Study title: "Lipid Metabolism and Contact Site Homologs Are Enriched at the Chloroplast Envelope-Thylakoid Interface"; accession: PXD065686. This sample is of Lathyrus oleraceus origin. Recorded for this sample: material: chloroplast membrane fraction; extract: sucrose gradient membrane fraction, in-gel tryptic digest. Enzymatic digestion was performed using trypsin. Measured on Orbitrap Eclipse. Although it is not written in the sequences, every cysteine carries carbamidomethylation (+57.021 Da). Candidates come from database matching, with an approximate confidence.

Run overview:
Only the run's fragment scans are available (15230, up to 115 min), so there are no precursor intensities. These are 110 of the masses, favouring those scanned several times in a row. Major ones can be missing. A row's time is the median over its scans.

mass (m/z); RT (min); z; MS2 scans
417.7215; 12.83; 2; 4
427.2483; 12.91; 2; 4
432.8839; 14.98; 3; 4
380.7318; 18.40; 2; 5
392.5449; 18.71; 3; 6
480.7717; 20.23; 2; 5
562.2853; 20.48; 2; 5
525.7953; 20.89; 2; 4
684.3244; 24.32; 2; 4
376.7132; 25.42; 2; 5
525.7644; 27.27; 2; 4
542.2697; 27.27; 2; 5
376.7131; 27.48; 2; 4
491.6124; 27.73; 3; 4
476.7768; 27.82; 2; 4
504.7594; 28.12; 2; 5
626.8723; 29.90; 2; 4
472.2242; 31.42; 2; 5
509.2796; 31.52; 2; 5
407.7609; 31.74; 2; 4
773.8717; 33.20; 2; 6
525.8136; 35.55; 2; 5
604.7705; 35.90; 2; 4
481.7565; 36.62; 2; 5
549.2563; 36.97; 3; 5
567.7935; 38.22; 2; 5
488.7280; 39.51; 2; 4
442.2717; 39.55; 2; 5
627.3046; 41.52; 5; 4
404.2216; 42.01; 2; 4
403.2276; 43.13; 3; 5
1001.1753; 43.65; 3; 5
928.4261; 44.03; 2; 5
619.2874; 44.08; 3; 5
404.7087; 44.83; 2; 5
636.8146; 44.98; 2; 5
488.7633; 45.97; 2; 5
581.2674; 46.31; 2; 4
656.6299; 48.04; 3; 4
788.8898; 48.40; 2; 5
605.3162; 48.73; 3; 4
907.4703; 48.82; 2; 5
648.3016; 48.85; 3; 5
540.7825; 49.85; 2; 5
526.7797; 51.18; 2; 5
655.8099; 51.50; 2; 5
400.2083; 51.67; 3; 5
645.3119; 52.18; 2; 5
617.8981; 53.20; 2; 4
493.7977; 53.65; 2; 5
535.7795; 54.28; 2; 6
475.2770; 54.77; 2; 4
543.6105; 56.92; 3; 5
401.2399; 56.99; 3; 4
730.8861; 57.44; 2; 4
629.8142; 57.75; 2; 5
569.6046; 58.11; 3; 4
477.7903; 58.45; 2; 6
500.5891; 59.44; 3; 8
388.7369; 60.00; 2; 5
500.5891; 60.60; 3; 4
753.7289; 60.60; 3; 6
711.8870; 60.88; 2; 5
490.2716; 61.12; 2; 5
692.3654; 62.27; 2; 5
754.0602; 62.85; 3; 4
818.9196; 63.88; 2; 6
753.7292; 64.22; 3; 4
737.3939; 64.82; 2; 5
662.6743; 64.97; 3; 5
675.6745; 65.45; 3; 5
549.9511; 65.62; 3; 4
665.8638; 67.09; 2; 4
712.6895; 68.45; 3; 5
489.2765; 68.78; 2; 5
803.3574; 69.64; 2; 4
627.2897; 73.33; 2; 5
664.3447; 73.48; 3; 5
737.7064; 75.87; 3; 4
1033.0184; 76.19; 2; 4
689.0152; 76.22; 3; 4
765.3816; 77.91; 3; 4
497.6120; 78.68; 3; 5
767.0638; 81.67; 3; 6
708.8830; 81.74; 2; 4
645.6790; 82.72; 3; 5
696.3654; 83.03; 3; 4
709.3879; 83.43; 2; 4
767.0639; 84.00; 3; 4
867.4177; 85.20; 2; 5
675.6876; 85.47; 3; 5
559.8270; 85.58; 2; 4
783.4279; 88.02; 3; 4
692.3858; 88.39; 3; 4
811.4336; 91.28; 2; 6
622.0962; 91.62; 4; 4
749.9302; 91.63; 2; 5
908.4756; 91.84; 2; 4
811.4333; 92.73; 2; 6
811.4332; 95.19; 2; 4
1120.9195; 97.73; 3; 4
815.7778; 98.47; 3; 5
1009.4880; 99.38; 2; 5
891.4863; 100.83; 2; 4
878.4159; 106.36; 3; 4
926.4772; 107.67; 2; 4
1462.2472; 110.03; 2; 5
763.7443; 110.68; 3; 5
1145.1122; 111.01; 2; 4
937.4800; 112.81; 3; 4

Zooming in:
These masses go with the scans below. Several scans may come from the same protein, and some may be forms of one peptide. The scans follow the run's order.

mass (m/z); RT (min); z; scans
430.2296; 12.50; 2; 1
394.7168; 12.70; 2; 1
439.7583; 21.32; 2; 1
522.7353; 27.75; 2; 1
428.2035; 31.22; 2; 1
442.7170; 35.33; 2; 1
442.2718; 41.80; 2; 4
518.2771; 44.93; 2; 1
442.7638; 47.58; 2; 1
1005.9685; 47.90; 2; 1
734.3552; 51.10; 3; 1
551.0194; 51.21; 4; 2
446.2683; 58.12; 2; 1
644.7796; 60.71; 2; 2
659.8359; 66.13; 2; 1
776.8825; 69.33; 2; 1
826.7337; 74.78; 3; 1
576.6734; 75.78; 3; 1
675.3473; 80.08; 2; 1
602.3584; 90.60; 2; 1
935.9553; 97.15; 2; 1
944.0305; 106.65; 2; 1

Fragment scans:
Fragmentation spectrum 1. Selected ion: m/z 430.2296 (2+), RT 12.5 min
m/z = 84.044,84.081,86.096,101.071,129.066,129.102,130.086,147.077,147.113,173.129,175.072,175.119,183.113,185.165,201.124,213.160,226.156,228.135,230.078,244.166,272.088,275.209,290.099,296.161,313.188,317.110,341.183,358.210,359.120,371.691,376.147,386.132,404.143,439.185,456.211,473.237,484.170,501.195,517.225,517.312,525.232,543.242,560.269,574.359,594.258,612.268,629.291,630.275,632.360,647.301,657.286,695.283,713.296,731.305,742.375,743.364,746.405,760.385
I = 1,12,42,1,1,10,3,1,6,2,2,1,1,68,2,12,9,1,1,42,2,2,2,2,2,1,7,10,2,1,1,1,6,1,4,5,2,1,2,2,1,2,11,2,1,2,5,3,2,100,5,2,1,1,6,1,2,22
Fragment assignments: {"y1": 147.113, "y2": 244.166, "y3": 358.210, "y4": 473.237, "y5": 560.269, "y6": 647.301, "y7": 760.385, "b2": 213.160, "y1-H2O": 129.102, "y1-NH3": 130.086, "y2-H2O": 226.156, "y3-NH3": 341.183, "y4-NH3": 456.211, "y5-NH3": 543.242, "y6-H2O": 629.291, "y6-NH3": 630.275, "y7-H2O": 742.375, "y7-NH3": 743.364, "y7-H2O++": 371.691, "a2": 185.165, "internal-SS-CO": 147.077, "internal-LS-CO": 173.129, "internal-SS": 175.072, "internal-LS-H2O": 183.113, "internal-LS": 201.124, "internal-DN": 230.078, "internal-SSD-H2O": 272.088, "internal-SSD": 290.099, "internal-SDN": 317.110, "internal-SSDN": 404.143, "imm(K-NH3)": 84.081, "imm(L/I)": 86.096}
Suggested sequence: VLSSDNPK
Probability: 0.99

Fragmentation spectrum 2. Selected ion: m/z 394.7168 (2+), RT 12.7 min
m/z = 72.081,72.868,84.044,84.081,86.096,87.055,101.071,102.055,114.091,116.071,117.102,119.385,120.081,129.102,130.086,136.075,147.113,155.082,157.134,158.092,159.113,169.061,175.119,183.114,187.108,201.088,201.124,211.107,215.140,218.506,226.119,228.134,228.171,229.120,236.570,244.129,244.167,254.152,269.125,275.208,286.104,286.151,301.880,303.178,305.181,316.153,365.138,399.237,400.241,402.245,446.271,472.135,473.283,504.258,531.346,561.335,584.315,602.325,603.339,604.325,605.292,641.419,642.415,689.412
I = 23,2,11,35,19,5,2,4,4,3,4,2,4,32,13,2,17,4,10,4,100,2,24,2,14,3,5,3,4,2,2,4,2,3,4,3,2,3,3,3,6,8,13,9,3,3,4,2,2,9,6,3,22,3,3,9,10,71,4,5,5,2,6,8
Fragment assignments: {"y1": 175.119, "y2": 303.178, "y3": 402.245, "y4": 473.283, "y5": 602.325, "b2": 187.108, "b3": 316.153, "y1-NH3": 158.092, "y2-NH3": 286.151, "y5-H2O": 584.315, "a2": 159.113, "internal-EA": 201.088, "internal-VE-CO": 201.124, "internal-VE-H2O": 211.107, "internal-VQ": 228.134, "internal-VE": 229.120, "imm(V)": 72.081, "imm(E-H2O)": 84.044, "imm(Q)": 101.071, "imm(E)": 102.055}
Suggested sequence: SVEAVQR
Probability: 0.98

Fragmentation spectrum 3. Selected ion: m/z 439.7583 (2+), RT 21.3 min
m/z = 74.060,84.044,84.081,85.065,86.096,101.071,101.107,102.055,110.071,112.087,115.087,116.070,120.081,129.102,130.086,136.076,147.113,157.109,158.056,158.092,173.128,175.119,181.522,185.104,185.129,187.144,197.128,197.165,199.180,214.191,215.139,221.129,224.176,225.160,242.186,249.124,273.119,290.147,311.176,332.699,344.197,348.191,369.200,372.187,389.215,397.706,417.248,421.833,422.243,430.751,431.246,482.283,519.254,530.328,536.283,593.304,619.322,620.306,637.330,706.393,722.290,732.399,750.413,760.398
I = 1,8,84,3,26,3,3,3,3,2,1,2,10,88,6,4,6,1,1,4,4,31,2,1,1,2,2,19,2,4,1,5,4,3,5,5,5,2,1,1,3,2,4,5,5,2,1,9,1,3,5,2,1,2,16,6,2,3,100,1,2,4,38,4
Fragment assignments: {"y1": 175.119, "y2": 290.147, "y3": 389.215, "y4": 536.283, "y5": 637.330, "y6": 750.413, "b2": 242.186, "y1-H2O": 157.109, "y1-NH3": 158.092, "y2-NH3": 273.119, "y3-NH3": 372.187, "y4-NH3": 519.254, "y5-H2O": 619.322, "y5-NH3": 620.306, "y6-H2O": 732.399, "b2-H2O": 224.176, "b2-NH3": 225.160, "a1": 101.107, "a2": 214.191, "precursor-H2O++": 430.751, "precursor-NH3++": 431.246, "internal-IT-CO": 187.144, "internal-IT-H2O": 197.128, "internal-IT": 215.139, "internal-TF-CO": 221.129, "internal-TF": 249.124, "internal-TFV": 348.191, "imm(T)": 74.060, "imm(K-NH3)": 84.081, "imm(L/I)": 86.096, "imm(R-NH3)": 112.087, "imm(F)": 120.081}
Suggested sequence: KITFVDR
Probability: 0.99

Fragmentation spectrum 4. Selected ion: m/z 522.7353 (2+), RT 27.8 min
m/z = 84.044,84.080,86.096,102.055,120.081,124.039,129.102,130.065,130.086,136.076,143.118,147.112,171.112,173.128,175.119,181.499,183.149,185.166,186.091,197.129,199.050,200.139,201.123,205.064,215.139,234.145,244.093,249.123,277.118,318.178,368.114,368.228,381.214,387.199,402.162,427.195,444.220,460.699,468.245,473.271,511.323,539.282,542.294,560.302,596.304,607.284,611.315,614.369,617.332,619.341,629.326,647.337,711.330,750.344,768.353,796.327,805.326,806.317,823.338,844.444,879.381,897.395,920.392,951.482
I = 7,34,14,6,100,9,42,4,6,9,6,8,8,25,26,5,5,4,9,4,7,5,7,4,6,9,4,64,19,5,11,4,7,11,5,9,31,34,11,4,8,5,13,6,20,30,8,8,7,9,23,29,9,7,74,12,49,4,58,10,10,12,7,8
Fragment assignments: {"y1": 147.112, "y2": 234.145, "y3": 381.214, "y4": 468.245, "y5": 539.282, "y6": 596.304, "y7": 711.330, "y8": 768.353, "y9": 897.395, "b2": 277.118, "y1-H2O": 129.102, "y1-NH3": 130.086, "y8-H2O": 750.344, "y9-H2O": 879.381, "a2": 249.123, "internal-N[Deamidated]GA": 244.093, "imm(E-H2O)": 84.044, "imm(K-NH3)": 84.080, "imm(E)": 102.055, "imm(F)": 120.081}
Suggested sequence: FEGN[Deamidated]GASFSK
Probability: 0.99

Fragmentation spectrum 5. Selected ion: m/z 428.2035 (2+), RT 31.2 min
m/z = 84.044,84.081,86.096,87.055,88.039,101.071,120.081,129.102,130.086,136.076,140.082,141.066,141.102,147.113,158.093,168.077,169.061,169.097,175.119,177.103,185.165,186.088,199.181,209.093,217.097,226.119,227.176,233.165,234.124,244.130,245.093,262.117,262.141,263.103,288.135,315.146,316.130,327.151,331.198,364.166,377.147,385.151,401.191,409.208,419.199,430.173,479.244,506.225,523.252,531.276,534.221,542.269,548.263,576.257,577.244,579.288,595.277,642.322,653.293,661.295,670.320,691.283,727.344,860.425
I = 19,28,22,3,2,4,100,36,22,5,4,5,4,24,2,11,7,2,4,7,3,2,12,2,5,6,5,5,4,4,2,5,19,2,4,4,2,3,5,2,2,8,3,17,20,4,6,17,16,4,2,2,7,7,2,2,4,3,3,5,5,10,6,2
Fragment assignments: {"y1": 147.113, "y2": 262.141, "y3": 409.208, "y4": 523.252, "y5": 670.320, "y6": 727.344, "b2": 186.088, "y1-H2O": 129.102, "y1-NH3": 130.086, "y2-H2O": 244.130, "y4-NH3": 506.225, "y5-NH3": 653.293, "y5-NH3++": 327.151, "b2-H2O": 168.077, "b2-NH3": 169.061, "b3-H2O": 315.146, "b3-NH3": 316.130, "b4-NH3": 430.173, "b5-H2O": 576.257, "b5-NH3": 577.244, "b6-H2O": 691.283, "a1": 101.071, "a2": 158.093, "precursor-H2O++": 419.199, "internal-FN-CO": 234.124, "internal-FN": 262.117, "internal-FD": 263.103, "internal-NFD": 377.147, "imm(Q-NH3)": 84.044, "imm(K-NH3)": 84.081, "imm(N)": 87.055, "imm(D)": 88.039, "imm(F)": 120.081}
Suggested sequence: QGFNFDK
Probability: 0.99

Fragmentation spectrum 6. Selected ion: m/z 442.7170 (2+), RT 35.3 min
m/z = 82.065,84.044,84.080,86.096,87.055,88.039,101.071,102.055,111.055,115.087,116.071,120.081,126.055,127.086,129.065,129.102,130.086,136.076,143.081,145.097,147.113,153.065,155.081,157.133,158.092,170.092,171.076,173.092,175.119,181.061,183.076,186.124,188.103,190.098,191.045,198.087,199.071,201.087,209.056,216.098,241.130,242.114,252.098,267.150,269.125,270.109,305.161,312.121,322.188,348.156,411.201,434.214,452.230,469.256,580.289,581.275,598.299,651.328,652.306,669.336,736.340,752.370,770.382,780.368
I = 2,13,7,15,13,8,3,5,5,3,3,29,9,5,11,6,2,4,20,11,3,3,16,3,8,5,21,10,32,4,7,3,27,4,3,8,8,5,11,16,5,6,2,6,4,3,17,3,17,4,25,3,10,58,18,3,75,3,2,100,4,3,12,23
Fragment assignments: {"y1": 175.119, "y2": 322.188, "y3": 469.256, "y4": 598.299, "y5": 669.336, "y6": 770.382, "b2": 216.098, "y1-NH3": 158.092, "y2-NH3": 305.161, "y3-NH3": 452.230, "y4-H2O": 580.289, "y4-NH3": 581.275, "y5-H2O": 651.328, "y5-NH3": 652.306, "y6-H2O": 752.370, "b2-H2O": 198.087, "b2-NH3": 199.071, "b3-H2O": 269.125, "b3-NH3": 270.109, "a1": 87.055, "a2": 188.103, "internal-TA-CO": 145.097, "internal-TA-H2O": 155.081, "internal-TA": 173.092, "internal-AE-H2O": 183.076, "internal-AE": 201.087, "internal-AEF": 348.156, "imm(E-H2O)": 84.044, "imm(E)": 102.055, "imm(F)": 120.081}
Suggested sequence: NTAEFFR
Probability: 0.99

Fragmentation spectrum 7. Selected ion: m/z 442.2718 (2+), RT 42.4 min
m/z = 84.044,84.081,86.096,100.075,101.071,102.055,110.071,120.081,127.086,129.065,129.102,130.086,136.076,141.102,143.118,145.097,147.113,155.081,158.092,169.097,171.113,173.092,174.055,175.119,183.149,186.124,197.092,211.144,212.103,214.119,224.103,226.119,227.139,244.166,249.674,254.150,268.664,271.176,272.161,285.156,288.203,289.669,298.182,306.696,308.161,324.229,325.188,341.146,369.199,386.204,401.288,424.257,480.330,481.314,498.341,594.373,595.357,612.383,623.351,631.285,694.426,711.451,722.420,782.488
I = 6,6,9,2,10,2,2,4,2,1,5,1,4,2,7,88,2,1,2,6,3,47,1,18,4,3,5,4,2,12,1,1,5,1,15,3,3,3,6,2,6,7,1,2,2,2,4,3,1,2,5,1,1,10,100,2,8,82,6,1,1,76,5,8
Fragment assignments: {"y1": 175.119, "y2": 288.203, "y3": 401.288, "y4": 498.341, "y4++": 249.674, "y5": 612.383, "y5++": 306.696, "y6": 711.451, "y7": 782.488, "b2": 173.092, "b3": 272.161, "b4": 386.204, "y1-NH3": 158.092, "y2-NH3": 271.176, "y4-H2O": 480.330, "y4-NH3": 481.314, "y5-NH3": 595.357, "y5-NH3++": 298.182, "y6-NH3": 694.426, "b2-H2O": 155.081, "b3-H2O": 254.150, "a2": 145.097, "a3": 244.166, "internal-AV-CO": 143.118, "internal-AV": 171.113, "internal-PL-CO": 183.149, "internal-VN-CO": 186.124, "internal-PL": 211.144, "internal-NP": 212.103, "internal-VN": 214.119, "internal-AVN": 285.156, "internal-PLL": 324.229, "internal-NPL": 325.188, "internal-VNPL": 424.257, "imm(L/I)": 86.096}
Suggested sequence: TAVNPLLR
Probability: 0.99

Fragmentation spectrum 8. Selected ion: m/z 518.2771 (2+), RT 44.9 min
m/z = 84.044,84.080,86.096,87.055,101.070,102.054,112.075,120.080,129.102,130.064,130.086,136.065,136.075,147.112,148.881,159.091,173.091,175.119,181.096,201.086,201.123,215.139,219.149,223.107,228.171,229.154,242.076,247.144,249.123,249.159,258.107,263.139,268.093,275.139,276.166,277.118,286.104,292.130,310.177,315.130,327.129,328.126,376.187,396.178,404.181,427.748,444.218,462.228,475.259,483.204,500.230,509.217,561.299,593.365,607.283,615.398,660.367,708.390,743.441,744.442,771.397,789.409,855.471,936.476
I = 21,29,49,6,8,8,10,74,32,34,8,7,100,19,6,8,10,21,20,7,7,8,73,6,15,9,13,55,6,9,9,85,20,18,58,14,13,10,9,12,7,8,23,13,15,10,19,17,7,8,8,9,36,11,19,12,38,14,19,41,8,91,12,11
Fragment assignments: {"y1": 175.119, "y2": 276.166, "y4": 462.228, "y5": 561.299, "y6": 660.367, "y7": 789.409, "y8": 936.476, "b2": 247.144, "b3": 376.187, "b4": 475.259, "y4-H2O": 444.218, "y4-NH3++": 223.107, "y7-H2O": 771.397, "a2": 219.149, "imm(E-H2O)": 84.044, "imm(E)": 102.054, "imm(F)": 120.080}
Suggested sequence: VFEVVADTR
Probability: 0.99

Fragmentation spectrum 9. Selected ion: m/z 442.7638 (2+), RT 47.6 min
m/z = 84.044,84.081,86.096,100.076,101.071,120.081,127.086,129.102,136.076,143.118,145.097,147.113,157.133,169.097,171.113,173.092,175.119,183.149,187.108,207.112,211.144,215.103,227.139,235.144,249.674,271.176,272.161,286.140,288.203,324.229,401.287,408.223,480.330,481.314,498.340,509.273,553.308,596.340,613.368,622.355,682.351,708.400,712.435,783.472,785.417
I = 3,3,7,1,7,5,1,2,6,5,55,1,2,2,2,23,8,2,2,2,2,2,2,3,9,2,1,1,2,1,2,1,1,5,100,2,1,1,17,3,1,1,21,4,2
Against scan 7, this peptide measures about 0.98 Da heavier. Recurring here: scan 7's b2, b3, y1, y2, y3, y4 and y4++. Shifted by that mass: scan 7's y5 to 613.368, y6 to 712.435, y7 to 783.472.
Fragment assignments: {"y1": 175.119, "y2": 288.203, "y3": 401.287, "y4": 498.340, "y4++": 249.674, "y5": 613.368, "y6": 712.435, "y7": 783.472, "b2": 173.092, "b3": 272.161, "y2-NH3": 271.176, "y4-H2O": 480.330, "y4-NH3": 481.314, "y5-NH3": 596.340, "a2": 145.097, "internal-AV-CO": 143.118, "internal-AV": 171.113, "internal-PL-CO": 183.149, "internal-VN[Deamidated]-CO": 187.108, "internal-PL": 211.144, "internal-VN[Deamidated]": 215.103, "internal-AVN[Deamidated]": 286.140, "internal-PLL": 324.229, "imm(L/I)": 86.096}
Suggested sequence: TAVN[Deamidated]PLLR
Probability: 0.99

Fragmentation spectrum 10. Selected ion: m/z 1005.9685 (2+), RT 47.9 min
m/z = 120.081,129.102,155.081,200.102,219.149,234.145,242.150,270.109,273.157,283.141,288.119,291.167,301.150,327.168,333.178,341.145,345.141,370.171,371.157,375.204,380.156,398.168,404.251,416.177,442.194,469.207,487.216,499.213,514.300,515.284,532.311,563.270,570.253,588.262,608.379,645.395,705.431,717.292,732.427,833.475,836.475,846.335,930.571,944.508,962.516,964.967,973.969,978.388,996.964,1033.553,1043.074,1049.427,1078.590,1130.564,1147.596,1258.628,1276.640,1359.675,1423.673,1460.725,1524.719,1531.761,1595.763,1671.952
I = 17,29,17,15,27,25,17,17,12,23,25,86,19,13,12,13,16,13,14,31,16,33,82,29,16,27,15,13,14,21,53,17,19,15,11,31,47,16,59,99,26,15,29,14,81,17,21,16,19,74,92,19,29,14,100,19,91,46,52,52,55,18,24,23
Fragment assignments: {"y2": 234.145, "y3": 291.167, "y4": 404.251, "y5": 532.311, "y6": 645.395, "y7": 732.427, "y8": 833.475, "y9": 962.516, "y10": 1033.553, "y11": 1147.596, "y12": 1276.640, "y13": 1423.673, "y14": 1524.719, "y15": 1595.763, "b3": 200.102, "b4": 301.150, "b5": 416.177, "b6": 487.216, "b7": 588.262, "b10": 978.388, "b11": 1049.427, "y1-H2O": 129.102, "y3-H2O": 273.157, "y5-H2O": 514.300, "y5-NH3": 515.284, "y9-H2O": 944.508, "y11-NH3": 1130.564, "y12-H2O": 1258.628, "y13-CH4SO": 1359.675, "y14-CH4SO": 1460.725, "y15-CH4SO": 1531.761, "b4-H2O": 283.141, "b5-H2O": 398.168, "b6-H2O": 469.207, "b7-H2O": 570.253, "b8-H2O": 717.292, "b9-H2O": 846.335, "precursor-CH4SO++": 973.969, "precursor-H2O++": 996.964, "internal-LQ": 242.150, "internal-ATD-H2O": 270.109, "internal-ATD": 288.119, "internal-GATD": 345.141}
Suggested sequence: AGATDATM[Oxidation]ENAETSLQLGSK
Probability: 0.99

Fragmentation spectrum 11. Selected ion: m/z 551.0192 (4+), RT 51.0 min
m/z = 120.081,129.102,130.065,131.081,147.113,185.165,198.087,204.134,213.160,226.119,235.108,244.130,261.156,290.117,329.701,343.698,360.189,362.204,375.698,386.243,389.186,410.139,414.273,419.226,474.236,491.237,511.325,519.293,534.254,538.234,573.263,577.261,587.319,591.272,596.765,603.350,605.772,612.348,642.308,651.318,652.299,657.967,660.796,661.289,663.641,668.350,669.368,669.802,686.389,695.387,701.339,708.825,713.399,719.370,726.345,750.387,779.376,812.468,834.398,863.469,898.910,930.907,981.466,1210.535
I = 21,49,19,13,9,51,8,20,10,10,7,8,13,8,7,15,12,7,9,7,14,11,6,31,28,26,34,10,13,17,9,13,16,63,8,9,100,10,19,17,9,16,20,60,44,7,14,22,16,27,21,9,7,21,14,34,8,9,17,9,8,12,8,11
Fragment assignments: {"y1": 147.113, "y2": 204.134, "y3": 261.156, "y3++": 131.081, "y4": 362.204, "y5": 419.226, "y6": 534.254, "y7": 591.272, "y8": 719.370, "y8++": 360.189, "y9": 834.398, "y10": 981.466, "y10++": 491.237, "y12++": 577.261, "y13": 1210.535, "y13++": 605.772, "y14++": 669.802, "y15++": 726.345, "y18++": 930.907, "y19+++": 663.641, "y20+++": 701.339, "b2": 213.160, "b5": 603.350, "b6": 750.387, "b6++": 375.698, "b7": 863.469, "y1-H2O": 129.102, "y3-NH3": 244.130, "y7-H2O": 573.263, "y13-H2O++": 596.765, "y14-H2O++": 660.796, "y14-NH3++": 661.289, "y18-CH4SO++": 898.910, "b6-CH4SO": 686.389, "a2": 185.165, "internal-M[Oxidation]IQ": 389.186, "internal-DFM[Oxidation]": 410.139, "internal-KDFM[Oxidation]": 538.234, "imm(F)": 120.081}
Suggested sequence: VIKDFM[Oxidation]IQGGDFDKGN[Deamidated]GTGGK
Probability: 0.99

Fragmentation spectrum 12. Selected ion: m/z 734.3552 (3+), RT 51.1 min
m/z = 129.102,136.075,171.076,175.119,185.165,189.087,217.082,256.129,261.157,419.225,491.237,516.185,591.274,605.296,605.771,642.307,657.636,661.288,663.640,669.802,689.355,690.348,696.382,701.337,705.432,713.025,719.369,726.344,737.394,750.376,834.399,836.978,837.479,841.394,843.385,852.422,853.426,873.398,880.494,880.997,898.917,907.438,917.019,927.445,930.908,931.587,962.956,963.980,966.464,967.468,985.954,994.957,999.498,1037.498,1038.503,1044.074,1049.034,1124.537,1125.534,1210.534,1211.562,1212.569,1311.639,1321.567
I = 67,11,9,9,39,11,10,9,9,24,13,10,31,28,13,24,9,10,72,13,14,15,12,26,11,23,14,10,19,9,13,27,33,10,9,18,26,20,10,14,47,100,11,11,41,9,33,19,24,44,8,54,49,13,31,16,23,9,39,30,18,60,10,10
Same neutral mass as scan 11, in a different charge state and at about the same time. The peaks in common include that scan's y10++, y13, y13++, y14++, y15++, y18++, y19+++ and y20+++.
Fragment assignments: {"y3": 261.157, "y5": 419.225, "y7": 591.274, "y8": 719.369, "y9": 834.399, "y10++": 491.237, "y13": 1210.534, "y13++": 605.771, "y14++": 669.802, "y15++": 726.344, "y17++": 873.398, "y18++": 930.908, "y19++": 994.957, "y19+++": 663.640, "y20+++": 701.337, "y1-H2O": 129.102, "y14-NH3": 1321.567, "y14-NH3++": 661.288, "y17-CH4SO++": 841.394, "y19-CH4SO++": 962.956, "y19-H2O++": 985.954, "a2": 185.165, "precursor-CH4SO+++": 713.025}
Suggested sequence: VIKDFM[Oxidation]IQGGDFDKGN[Deamidated]GTGGK
Probability: 0.98

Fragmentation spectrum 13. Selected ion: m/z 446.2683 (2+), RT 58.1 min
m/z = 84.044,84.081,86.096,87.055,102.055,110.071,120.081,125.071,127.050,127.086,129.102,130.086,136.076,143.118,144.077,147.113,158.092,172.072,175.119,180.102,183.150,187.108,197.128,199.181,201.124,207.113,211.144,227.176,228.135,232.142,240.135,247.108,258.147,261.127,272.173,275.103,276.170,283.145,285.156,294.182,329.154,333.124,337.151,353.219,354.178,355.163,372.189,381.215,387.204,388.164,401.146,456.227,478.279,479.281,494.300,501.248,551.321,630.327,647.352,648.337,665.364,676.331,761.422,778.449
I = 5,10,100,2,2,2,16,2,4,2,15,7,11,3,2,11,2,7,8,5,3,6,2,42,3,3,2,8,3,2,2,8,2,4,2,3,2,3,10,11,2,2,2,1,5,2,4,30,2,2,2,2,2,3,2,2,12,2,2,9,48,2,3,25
Fragment assignments: {"y1": 147.113, "y2": 294.182, "y3": 381.215, "y4": 494.300, "y5": 551.321, "y6": 665.364, "y7": 778.449, "b2": 227.176, "y1-H2O": 129.102, "y1-NH3": 130.086, "y2-H2O": 276.170, "y6-H2O": 647.352, "y6-NH3": 648.337, "y7-NH3": 761.422, "a2": 199.181, "internal-NG-CO": 144.077, "internal-NG": 172.072, "internal-IS": 201.124, "internal-LN": 228.135, "internal-GIS-H2O": 240.135, "internal-GIS": 258.147, "internal-LNG": 285.156, "internal-NGIS": 372.189, "imm(K-NH3)": 84.081, "imm(L/I)": 86.096, "imm(N)": 87.055, "imm(F)": 120.081}
Suggested sequence: ILNGISFK
Probability: 0.99

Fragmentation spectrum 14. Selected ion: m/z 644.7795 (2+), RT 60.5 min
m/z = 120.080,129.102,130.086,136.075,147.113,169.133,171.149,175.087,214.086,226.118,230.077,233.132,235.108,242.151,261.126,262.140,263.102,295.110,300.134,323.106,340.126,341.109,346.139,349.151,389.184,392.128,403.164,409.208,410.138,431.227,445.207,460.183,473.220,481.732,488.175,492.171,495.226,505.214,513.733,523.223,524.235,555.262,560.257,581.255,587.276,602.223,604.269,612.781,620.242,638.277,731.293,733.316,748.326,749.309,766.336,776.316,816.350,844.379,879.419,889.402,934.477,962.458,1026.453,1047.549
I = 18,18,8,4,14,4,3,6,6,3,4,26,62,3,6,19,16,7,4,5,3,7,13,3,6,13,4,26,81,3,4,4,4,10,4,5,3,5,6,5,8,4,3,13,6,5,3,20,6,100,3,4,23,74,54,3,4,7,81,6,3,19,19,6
Fragment assignments: {"y1": 147.113, "y2": 262.140, "y3": 409.208, "y4": 524.235, "y5": 581.255, "y6": 638.277, "y7": 766.336, "y8": 879.419, "y9": 1026.453, "y9++": 513.733, "b2": 263.102, "b3": 410.138, "b4": 523.223, "y1-H2O": 129.102, "y1-NH3": 130.086, "y7-H2O": 748.326, "y7-NH3": 749.309, "y9-CH4SO": 962.458, "y9-CH4SO++": 481.732, "b3-CH4SO": 346.139, "b3-H2O": 392.128, "b4-H2O": 505.214, "b8-CH4SO": 816.350, "a2": 235.108, "a4": 495.226, "precursor-CH4SO++": 612.781, "internal-GGD": 230.077, "internal-M[Oxidation]I-CO": 233.132, "internal-IQ": 242.151, "internal-M[Oxidation]I": 261.126, "internal-FM[Oxidation]": 295.110, "internal-M[Oxidation]IQ": 389.184, "imm(F)": 120.080}
Suggested sequence: DFM[Oxidation]IQGGDFDK
Probability: 0.99

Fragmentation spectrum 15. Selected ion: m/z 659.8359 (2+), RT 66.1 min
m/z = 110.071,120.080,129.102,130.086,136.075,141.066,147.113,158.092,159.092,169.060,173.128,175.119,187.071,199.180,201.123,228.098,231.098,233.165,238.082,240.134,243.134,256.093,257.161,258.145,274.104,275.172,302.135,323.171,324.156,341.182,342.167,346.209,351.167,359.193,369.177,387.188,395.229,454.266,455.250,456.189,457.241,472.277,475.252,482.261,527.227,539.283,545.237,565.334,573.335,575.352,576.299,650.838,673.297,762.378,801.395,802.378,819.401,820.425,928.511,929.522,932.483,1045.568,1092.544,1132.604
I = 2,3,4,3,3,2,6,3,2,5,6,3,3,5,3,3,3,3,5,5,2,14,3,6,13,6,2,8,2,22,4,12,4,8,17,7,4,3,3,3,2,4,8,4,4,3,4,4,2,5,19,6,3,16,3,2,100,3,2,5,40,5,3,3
Fragment assignments: {"y1": 147.113, "y2": 275.172, "y3": 346.209, "y4": 475.252, "y5": 576.299, "y6": 762.378, "y7": 819.401, "y8": 932.483, "y9": 1045.568, "y10": 1132.604, "b2": 187.071, "b3": 274.104, "b4": 387.188, "y1-H2O": 129.102, "y1-NH3": 130.086, "y2-H2O": 257.161, "y2-NH3": 258.145, "y4-H2O": 457.241, "y7-H2O": 801.395, "y7-NH3": 802.378, "b2-H2O": 169.060, "b3-H2O": 256.093, "b4-H2O": 369.177, "b5-H2O": 482.261, "b6-H2O": 539.283, "a4": 359.193, "internal-SL-CO": 173.128, "internal-SL": 201.123, "internal-TE": 231.098, "internal-TEA": 302.135, "imm(W)": 159.092}
Suggested sequence: EGSLLGWTEAQK
Probability: 0.99

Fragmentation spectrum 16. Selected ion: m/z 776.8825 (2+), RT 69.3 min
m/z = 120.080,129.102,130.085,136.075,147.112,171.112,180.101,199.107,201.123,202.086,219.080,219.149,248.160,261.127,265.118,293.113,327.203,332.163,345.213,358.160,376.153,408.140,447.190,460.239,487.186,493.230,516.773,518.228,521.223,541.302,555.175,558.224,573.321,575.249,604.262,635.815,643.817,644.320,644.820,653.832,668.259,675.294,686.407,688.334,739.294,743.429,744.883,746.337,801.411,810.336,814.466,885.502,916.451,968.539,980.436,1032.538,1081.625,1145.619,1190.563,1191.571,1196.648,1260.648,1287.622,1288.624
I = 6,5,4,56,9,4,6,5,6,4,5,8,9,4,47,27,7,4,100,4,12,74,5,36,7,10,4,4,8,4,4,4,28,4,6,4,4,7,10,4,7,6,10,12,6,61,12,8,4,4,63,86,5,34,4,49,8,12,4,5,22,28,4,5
Fragment assignments: {"y1": 147.112, "y2": 248.160, "y3": 345.213, "y4": 460.239, "y5": 573.321, "y6": 686.407, "y7": 743.429, "y8": 814.466, "y9": 885.502, "y10": 1032.538, "y10++": 516.773, "y11": 1145.619, "y12": 1260.648, "b2": 293.113, "b3": 408.140, "b4": 521.223, "b5": 668.259, "b6": 739.294, "b7": 810.336, "b9": 980.436, "y1-H2O": 129.102, "y1-NH3": 130.085, "y3-H2O": 327.203, "y10-CH4SO": 968.539, "y11-CH4SO": 1081.625, "y12-CH4SO": 1196.648, "b5-CH4SO": 604.262, "b6-CH4SO": 675.294, "b7-CH4SO": 746.337, "a2": 265.118, "a4": 493.230, "precursor-CH4SO++": 744.883, "internal-GI": 171.112, "internal-PT": 199.107, "internal-M[Oxidation]A": 219.080, "internal-LM[Oxidation]": 261.127, "internal-LM[Oxidation]A": 332.163, "internal-EDL": 358.160, "internal-DLM[Oxidation]": 376.153, "internal-DLM[Oxidation]A": 447.190, "imm(Y)": 136.075}
Suggested sequence: YEDLM[Oxidation]AAGIIDPTK
Probability: 0.99

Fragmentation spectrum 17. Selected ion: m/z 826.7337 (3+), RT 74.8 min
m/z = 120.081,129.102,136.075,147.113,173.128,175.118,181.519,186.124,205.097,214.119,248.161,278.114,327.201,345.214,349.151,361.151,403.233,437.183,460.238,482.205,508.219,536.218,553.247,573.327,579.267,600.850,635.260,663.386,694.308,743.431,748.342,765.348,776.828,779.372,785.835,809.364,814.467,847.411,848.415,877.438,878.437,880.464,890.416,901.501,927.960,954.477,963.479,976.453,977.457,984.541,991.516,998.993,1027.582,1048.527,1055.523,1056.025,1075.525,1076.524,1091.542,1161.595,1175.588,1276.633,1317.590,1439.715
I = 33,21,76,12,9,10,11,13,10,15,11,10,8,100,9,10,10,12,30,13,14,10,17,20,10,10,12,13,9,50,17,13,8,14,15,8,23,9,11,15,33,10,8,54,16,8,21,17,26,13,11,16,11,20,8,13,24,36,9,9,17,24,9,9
Fragment assignments: {"y1": 147.113, "y2": 248.161, "y3": 345.214, "y4": 460.238, "y5": 573.327, "y7": 743.431, "y8": 814.467, "y9": 901.501, "y10": 1048.527, "y12": 1276.633, "y16++": 877.438, "y17++": 927.960, "y18++": 963.479, "y19++": 998.993, "y20++": 1056.025, "b2": 205.097, "b4": 482.205, "b5": 553.247, "b12": 1317.590, "y1-H2O": 129.102, "y3-H2O": 327.201, "y10-CH4SO": 984.541, "y18-H2O++": 954.477, "b5-NH3": 536.218, "internal-GK": 186.124, "internal-YN": 278.114, "internal-YNA": 349.151, "imm(F)": 120.081, "imm(Y)": 136.075}
Suggested sequence: FGYNAATGKYEDLM[Oxidation]SAGIIDPTK
Probability: 0.99

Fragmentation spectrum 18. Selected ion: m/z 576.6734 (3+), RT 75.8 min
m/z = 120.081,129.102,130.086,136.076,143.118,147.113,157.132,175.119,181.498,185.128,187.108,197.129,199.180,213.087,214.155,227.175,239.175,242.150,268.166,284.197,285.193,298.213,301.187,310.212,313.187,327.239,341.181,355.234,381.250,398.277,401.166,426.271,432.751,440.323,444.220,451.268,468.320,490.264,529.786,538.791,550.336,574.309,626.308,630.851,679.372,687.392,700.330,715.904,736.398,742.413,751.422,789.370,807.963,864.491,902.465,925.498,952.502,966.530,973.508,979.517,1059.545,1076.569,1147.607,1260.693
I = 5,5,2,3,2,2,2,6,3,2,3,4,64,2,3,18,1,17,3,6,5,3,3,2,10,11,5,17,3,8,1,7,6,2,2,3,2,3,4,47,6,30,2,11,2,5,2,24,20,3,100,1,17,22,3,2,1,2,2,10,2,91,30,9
Fragment assignments: {"y1": 175.119, "y3": 451.268, "y4": 550.336, "y5": 679.372, "y6": 736.398, "y7": 864.491, "y7++": 432.751, "y8": 979.517, "y8++": 490.264, "y9": 1076.569, "y9++": 538.791, "y10": 1147.607, "y10++": 574.309, "y11": 1260.693, "y11++": 630.851, "y12++": 687.392, "y13++": 715.904, "y14++": 751.422, "y15++": 807.963, "b2": 227.175, "b3": 298.213, "b4": 355.234, "b5": 468.320, "y9-NH3": 1059.545, "y9-H2O++": 529.786, "y14-H2O++": 742.413, "a2": 199.180, "a4": 327.239, "a5": 440.323, "internal-IA-CO": 157.132, "internal-IA": 185.128, "internal-PD": 213.087, "internal-IAG": 242.150, "internal-GLL": 284.197, "internal-PDK": 341.181, "imm(Y)": 136.076}
Suggested sequence: IIAGLLAPDKGEVYIR
Probability: 0.99

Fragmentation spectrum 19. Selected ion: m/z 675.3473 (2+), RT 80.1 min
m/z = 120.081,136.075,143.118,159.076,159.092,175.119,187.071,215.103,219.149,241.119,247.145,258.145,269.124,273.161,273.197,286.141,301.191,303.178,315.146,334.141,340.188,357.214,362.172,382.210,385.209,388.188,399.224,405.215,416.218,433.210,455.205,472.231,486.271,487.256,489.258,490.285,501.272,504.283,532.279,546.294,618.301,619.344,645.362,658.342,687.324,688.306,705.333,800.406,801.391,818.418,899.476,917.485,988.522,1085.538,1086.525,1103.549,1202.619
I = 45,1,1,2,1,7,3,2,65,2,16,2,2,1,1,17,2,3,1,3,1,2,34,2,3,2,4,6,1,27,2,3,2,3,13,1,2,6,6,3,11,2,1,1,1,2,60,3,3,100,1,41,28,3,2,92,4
Fragment assignments: {"y1": 175.119, "y2": 303.178, "y3": 489.258, "y4": 618.301, "y5": 705.333, "y6": 818.418, "y7": 917.485, "y8": 988.522, "y9": 1103.549, "y10": 1202.619, "b2": 247.145, "b3": 362.172, "b4": 433.210, "b5": 532.279, "b6": 645.362, "y3-NH3": 472.231, "y5-H2O": 687.324, "y5-NH3": 688.306, "y6-H2O": 800.406, "y6-NH3": 801.391, "y7-H2O": 899.476, "y9-H2O": 1085.538, "y9-NH3": 1086.525, "a2": 219.149, "a4": 405.215, "a5": 504.283, "internal-DA-CO": 159.076, "internal-DA": 187.071, "internal-VD": 215.103, "internal-VDA": 286.141, "internal-WQ": 315.146, "internal-VDAV": 385.209, "internal-DAVL": 399.224, "imm(F)": 120.081, "imm(W)": 159.092}
Suggested sequence: FVDAVLSEWQR
Probability: 0.99

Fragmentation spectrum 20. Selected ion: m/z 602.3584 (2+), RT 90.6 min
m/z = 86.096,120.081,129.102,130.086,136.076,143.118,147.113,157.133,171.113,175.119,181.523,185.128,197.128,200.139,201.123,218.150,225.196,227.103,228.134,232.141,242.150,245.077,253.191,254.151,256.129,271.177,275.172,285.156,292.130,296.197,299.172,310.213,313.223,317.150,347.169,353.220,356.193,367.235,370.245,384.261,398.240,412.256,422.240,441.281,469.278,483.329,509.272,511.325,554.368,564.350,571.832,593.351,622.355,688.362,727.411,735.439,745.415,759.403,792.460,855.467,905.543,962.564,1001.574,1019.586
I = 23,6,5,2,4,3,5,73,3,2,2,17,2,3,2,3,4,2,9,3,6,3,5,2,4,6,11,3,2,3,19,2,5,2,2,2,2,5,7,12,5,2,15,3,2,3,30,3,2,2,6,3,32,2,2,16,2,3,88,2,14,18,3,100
Fragment assignments: {"y1": 147.113, "y2": 218.150, "y3": 275.172, "y4": 422.240, "y5": 509.272, "y6": 622.355, "y7": 735.439, "y8": 792.460, "y9": 905.543, "y10": 962.564, "y11": 1019.586, "b2": 185.128, "b3": 242.150, "b4": 299.172, "b5": 412.256, "b6": 469.278, "y1-H2O": 129.102, "y1-NH3": 130.086, "y2-H2O": 200.139, "y2-NH3": 201.123, "y11-H2O": 1001.574, "b7-H2O": 564.350, "a2": 157.133, "a4": 271.177, "a5": 384.261, "a6": 441.281, "precursor-H2O++": 593.351, "internal-LG-CO": 143.118, "internal-LG": 171.113, "internal-LGG": 228.134, "internal-GGLG": 285.156, "internal-SFG": 292.130, "imm(L/I)": 86.096, "imm(F)": 120.081}
Suggested sequence: ALGGLGLLSFGAK
Probability: 0.99

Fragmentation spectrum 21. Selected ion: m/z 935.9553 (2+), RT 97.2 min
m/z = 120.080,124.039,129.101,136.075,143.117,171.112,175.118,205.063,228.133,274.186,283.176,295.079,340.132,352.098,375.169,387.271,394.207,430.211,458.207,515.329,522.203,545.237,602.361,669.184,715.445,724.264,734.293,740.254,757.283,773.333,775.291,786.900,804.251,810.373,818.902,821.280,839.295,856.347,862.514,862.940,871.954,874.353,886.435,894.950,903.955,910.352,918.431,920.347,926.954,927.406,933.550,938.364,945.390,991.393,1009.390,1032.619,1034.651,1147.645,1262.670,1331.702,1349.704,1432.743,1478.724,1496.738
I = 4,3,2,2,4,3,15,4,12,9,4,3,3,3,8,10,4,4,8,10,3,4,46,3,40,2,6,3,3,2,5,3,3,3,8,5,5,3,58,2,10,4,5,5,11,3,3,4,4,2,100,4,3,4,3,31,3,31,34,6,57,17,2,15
Fragment assignments: {"y1": 175.118, "y2": 274.186, "y3": 387.271, "y4": 515.329, "y5": 602.361, "y6": 715.445, "y7": 862.514, "y8": 933.550, "y9": 1032.619, "y10": 1147.645, "y11": 1262.670, "y12": 1349.704, "y13": 1496.738, "b2": 171.112, "b3": 228.133, "b4": 375.169, "b5": 522.203, "b7": 724.264, "b8": 839.295, "b9": 938.364, "b10": 1009.390, "y12-H2O": 1331.702, "y13-CH4SO": 1432.743, "y13-H2O": 1478.724, "b5-CH4SO": 458.207, "b6-CH4SO": 545.237, "b8-CH4SO": 775.291, "b8-H2O": 821.280, "b9-H2O": 920.347, "b10-CH4SO": 945.390, "b10-H2O": 991.393, "a2": 143.117, "precursor-CH4SO++": 903.955, "precursor-H2O++": 926.954, "internal-GM[Oxidation]": 205.063, "internal-M[Oxidation]M[Oxidation]": 295.079, "internal-GM[Oxidation]M[Oxidation]": 352.098, "imm(F)": 120.080}
Suggested sequence: GLGM[Oxidation]M[Oxidation]SDDVAFLSQLVR
Probability: 0.99

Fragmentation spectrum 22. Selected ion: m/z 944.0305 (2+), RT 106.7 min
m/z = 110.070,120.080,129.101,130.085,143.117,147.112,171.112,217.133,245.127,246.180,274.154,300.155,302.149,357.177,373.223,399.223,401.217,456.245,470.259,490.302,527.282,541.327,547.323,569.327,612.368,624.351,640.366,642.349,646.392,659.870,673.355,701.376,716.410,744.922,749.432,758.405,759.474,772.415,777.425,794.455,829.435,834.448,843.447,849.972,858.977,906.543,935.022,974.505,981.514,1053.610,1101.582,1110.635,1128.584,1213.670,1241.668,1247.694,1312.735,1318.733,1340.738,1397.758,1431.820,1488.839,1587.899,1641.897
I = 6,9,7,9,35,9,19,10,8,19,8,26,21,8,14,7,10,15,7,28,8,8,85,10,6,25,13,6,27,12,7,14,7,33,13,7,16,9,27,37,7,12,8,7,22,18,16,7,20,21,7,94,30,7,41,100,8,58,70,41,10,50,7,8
Fragment assignments: {"y1": 147.112, "y2": 246.180, "y4": 490.302, "y5": 547.323, "y6": 646.392, "y7": 759.474, "y8": 906.543, "y9": 1053.610, "y10": 1110.635, "y11": 1247.694, "y11++": 624.351, "y12": 1318.733, "y12++": 659.870, "y13": 1431.820, "y13++": 716.410, "y14": 1488.839, "y14++": 744.922, "y15": 1587.899, "y15++": 794.455, "y16++": 858.977, "b2": 171.112, "b3": 300.155, "b4": 399.223, "b5": 456.245, "b6": 569.327, "b7": 640.366, "b8": 777.425, "b9": 834.448, "b10": 981.514, "b11": 1128.584, "b12": 1241.668, "b13": 1340.738, "b14": 1397.758, "y1-H2O": 129.101, "y1-NH3": 130.085, "y16-H2O++": 849.972, "a2": 143.117, "a7": 612.368, "a8": 749.432, "a12": 1213.670, "a13": 1312.735, "precursor-H2O++": 935.022, "internal-PF-CO": 217.133, "internal-PF": 245.127, "internal-GPF": 302.149, "internal-VGPF": 401.217, "imm(H)": 110.070, "imm(F)": 120.080}
Suggested sequence: GIEVGLAHGFFLVGPFVK
Probability: 0.99

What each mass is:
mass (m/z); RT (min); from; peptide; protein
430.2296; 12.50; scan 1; VLSSDNPK; RuBisCO large subunit-binding protein subunit beta, chloroplastic (P08927)
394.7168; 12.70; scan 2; SVEAVQR; K(+) efflux antiporter 3 (A0A9D4VLY1)
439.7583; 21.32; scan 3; KITFVDR; NAD(P)-binding domain-containing protein (A0A9D5AXM8)
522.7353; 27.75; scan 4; FEGN[Deamidated]GASFSK; K(+) efflux antiporter 3 (A0A9D4VLY1)
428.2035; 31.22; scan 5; QGFNFDK; NAD(P)-binding domain-containing protein (A0A9D5AXM8)
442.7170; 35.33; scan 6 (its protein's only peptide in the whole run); NTAEFFR; NADH dehydrogenase [ubiquinone] 1 beta subcomplex subunit 3-B (A0A9D5AP60) (rests on one peptide)
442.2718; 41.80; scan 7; TAVNPLLR; Photosystem I reaction center subunit XI, chloroplastic (A0A9D4XXL8)
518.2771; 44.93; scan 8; VFEVVADTR; K(+) efflux antiporter 3 (A0A9D4VLY1)
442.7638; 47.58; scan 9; TAVN[Deamidated]PLLR; Photosystem I reaction center subunit XI, chloroplastic (A0A9D4XXL8)
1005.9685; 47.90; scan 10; AGATDATM[Oxidation]ENAETSLQLGSK; K(+) efflux antiporter 3 (A0A9D4VLY1)
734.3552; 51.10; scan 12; VIKDFM[Oxidation]IQGGDFDKGN[Deamidated]GTGGK; Peptidyl-prolyl cis-trans isomerase (A0A9D5ABT5)
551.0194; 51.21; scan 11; VIKDFM[Oxidation]IQGGDFDKGN[Deamidated]GTGGK; Peptidyl-prolyl cis-trans isomerase (A0A9D5ABT5)
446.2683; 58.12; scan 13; ILNGISFK; Protein TRIGALACTOSYLDIACYLGLYCEROL 3 (A0A9D4XVZ3)
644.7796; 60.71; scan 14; DFM[Oxidation]IQGGDFDK; Peptidyl-prolyl cis-trans isomerase (A0A9D5ABT5)
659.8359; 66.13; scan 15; EGSLLGWTEAQK; Protein PAM68, chloroplastic (A0A9D4YFZ6)
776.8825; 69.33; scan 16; YEDLM[Oxidation]AAGIIDPTK; RuBisCO large subunit-binding protein subunit beta, chloroplastic (P08927)
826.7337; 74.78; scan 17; FGYNAATGKYEDLM[Oxidation]SAGIIDPTK; a variant or close relative of RuBisCO large subunit-binding protein subunit beta, chloroplastic (P08927)
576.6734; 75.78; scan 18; IIAGLLAPDKGEVYIR; Protein TRIGALACTOSYLDIACYLGLYCEROL 3 (A0A9D4XVZ3)
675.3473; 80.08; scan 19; FVDAVLSEWQR; Protein RETICULATA-RELATED 1, chloroplastic (A0A9D5ALS9)
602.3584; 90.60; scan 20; ALGGLGLLSFGAK; K(+) efflux antiporter 3 (A0A9D4VLY1)
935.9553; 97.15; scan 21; GLGM[Oxidation]M[Oxidation]SDDVAFLSQLVR; K(+) efflux antiporter 3 (A0A9D4VLY1)
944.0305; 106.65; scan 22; GIEVGLAHGFFLVGPFVK; Photosystem I reaction center subunit XI, chloroplastic (A0A9D4XXL8)

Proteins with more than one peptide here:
- Scans 1, 16 and 17: 3 peptides of RuBisCO large subunit-binding protein subunit beta, chloroplastic (P08927) or of its close relatives.
- Scans 2, 4, 8, 10, 20 and 21: 6 peptides of K(+) efflux antiporter 3 (KIW84_072687, A0A9D4VLY1). These scans cover residues 304-316, 322-330, 610-616, 642-661, 665-681 and 762-771 of its 794 residues.
- Scans 3 and 5: 2 peptides of NAD(P)-binding domain-containing protein (KIW84_045781, A0A9D5AXM8). These scans cover residues 51-57 and 244-250 of its 305 residues.
- Scans 7, 9 and 22: 2 peptides of Photosystem I reaction center subunit XI, chloroplastic (KIW84_033432, A0A9D4XXL8). These scans cover residues 91-116 of its 214 residues.
- Scans 11, 12 and 14: 2 peptides of Peptidyl-prolyl cis-trans isomerase (KIW84_066604, A0A9D5ABT5). These scans cover residues 137-157 of its 249 residues.
- Scans 13 and 18: 2 peptides of Protein TRIGALACTOSYLDIACYLGLYCEROL 3 (KIW84_033443, A0A9D4XVZ3). These scans cover residues 101-108 and 131-146 of its 347 residues.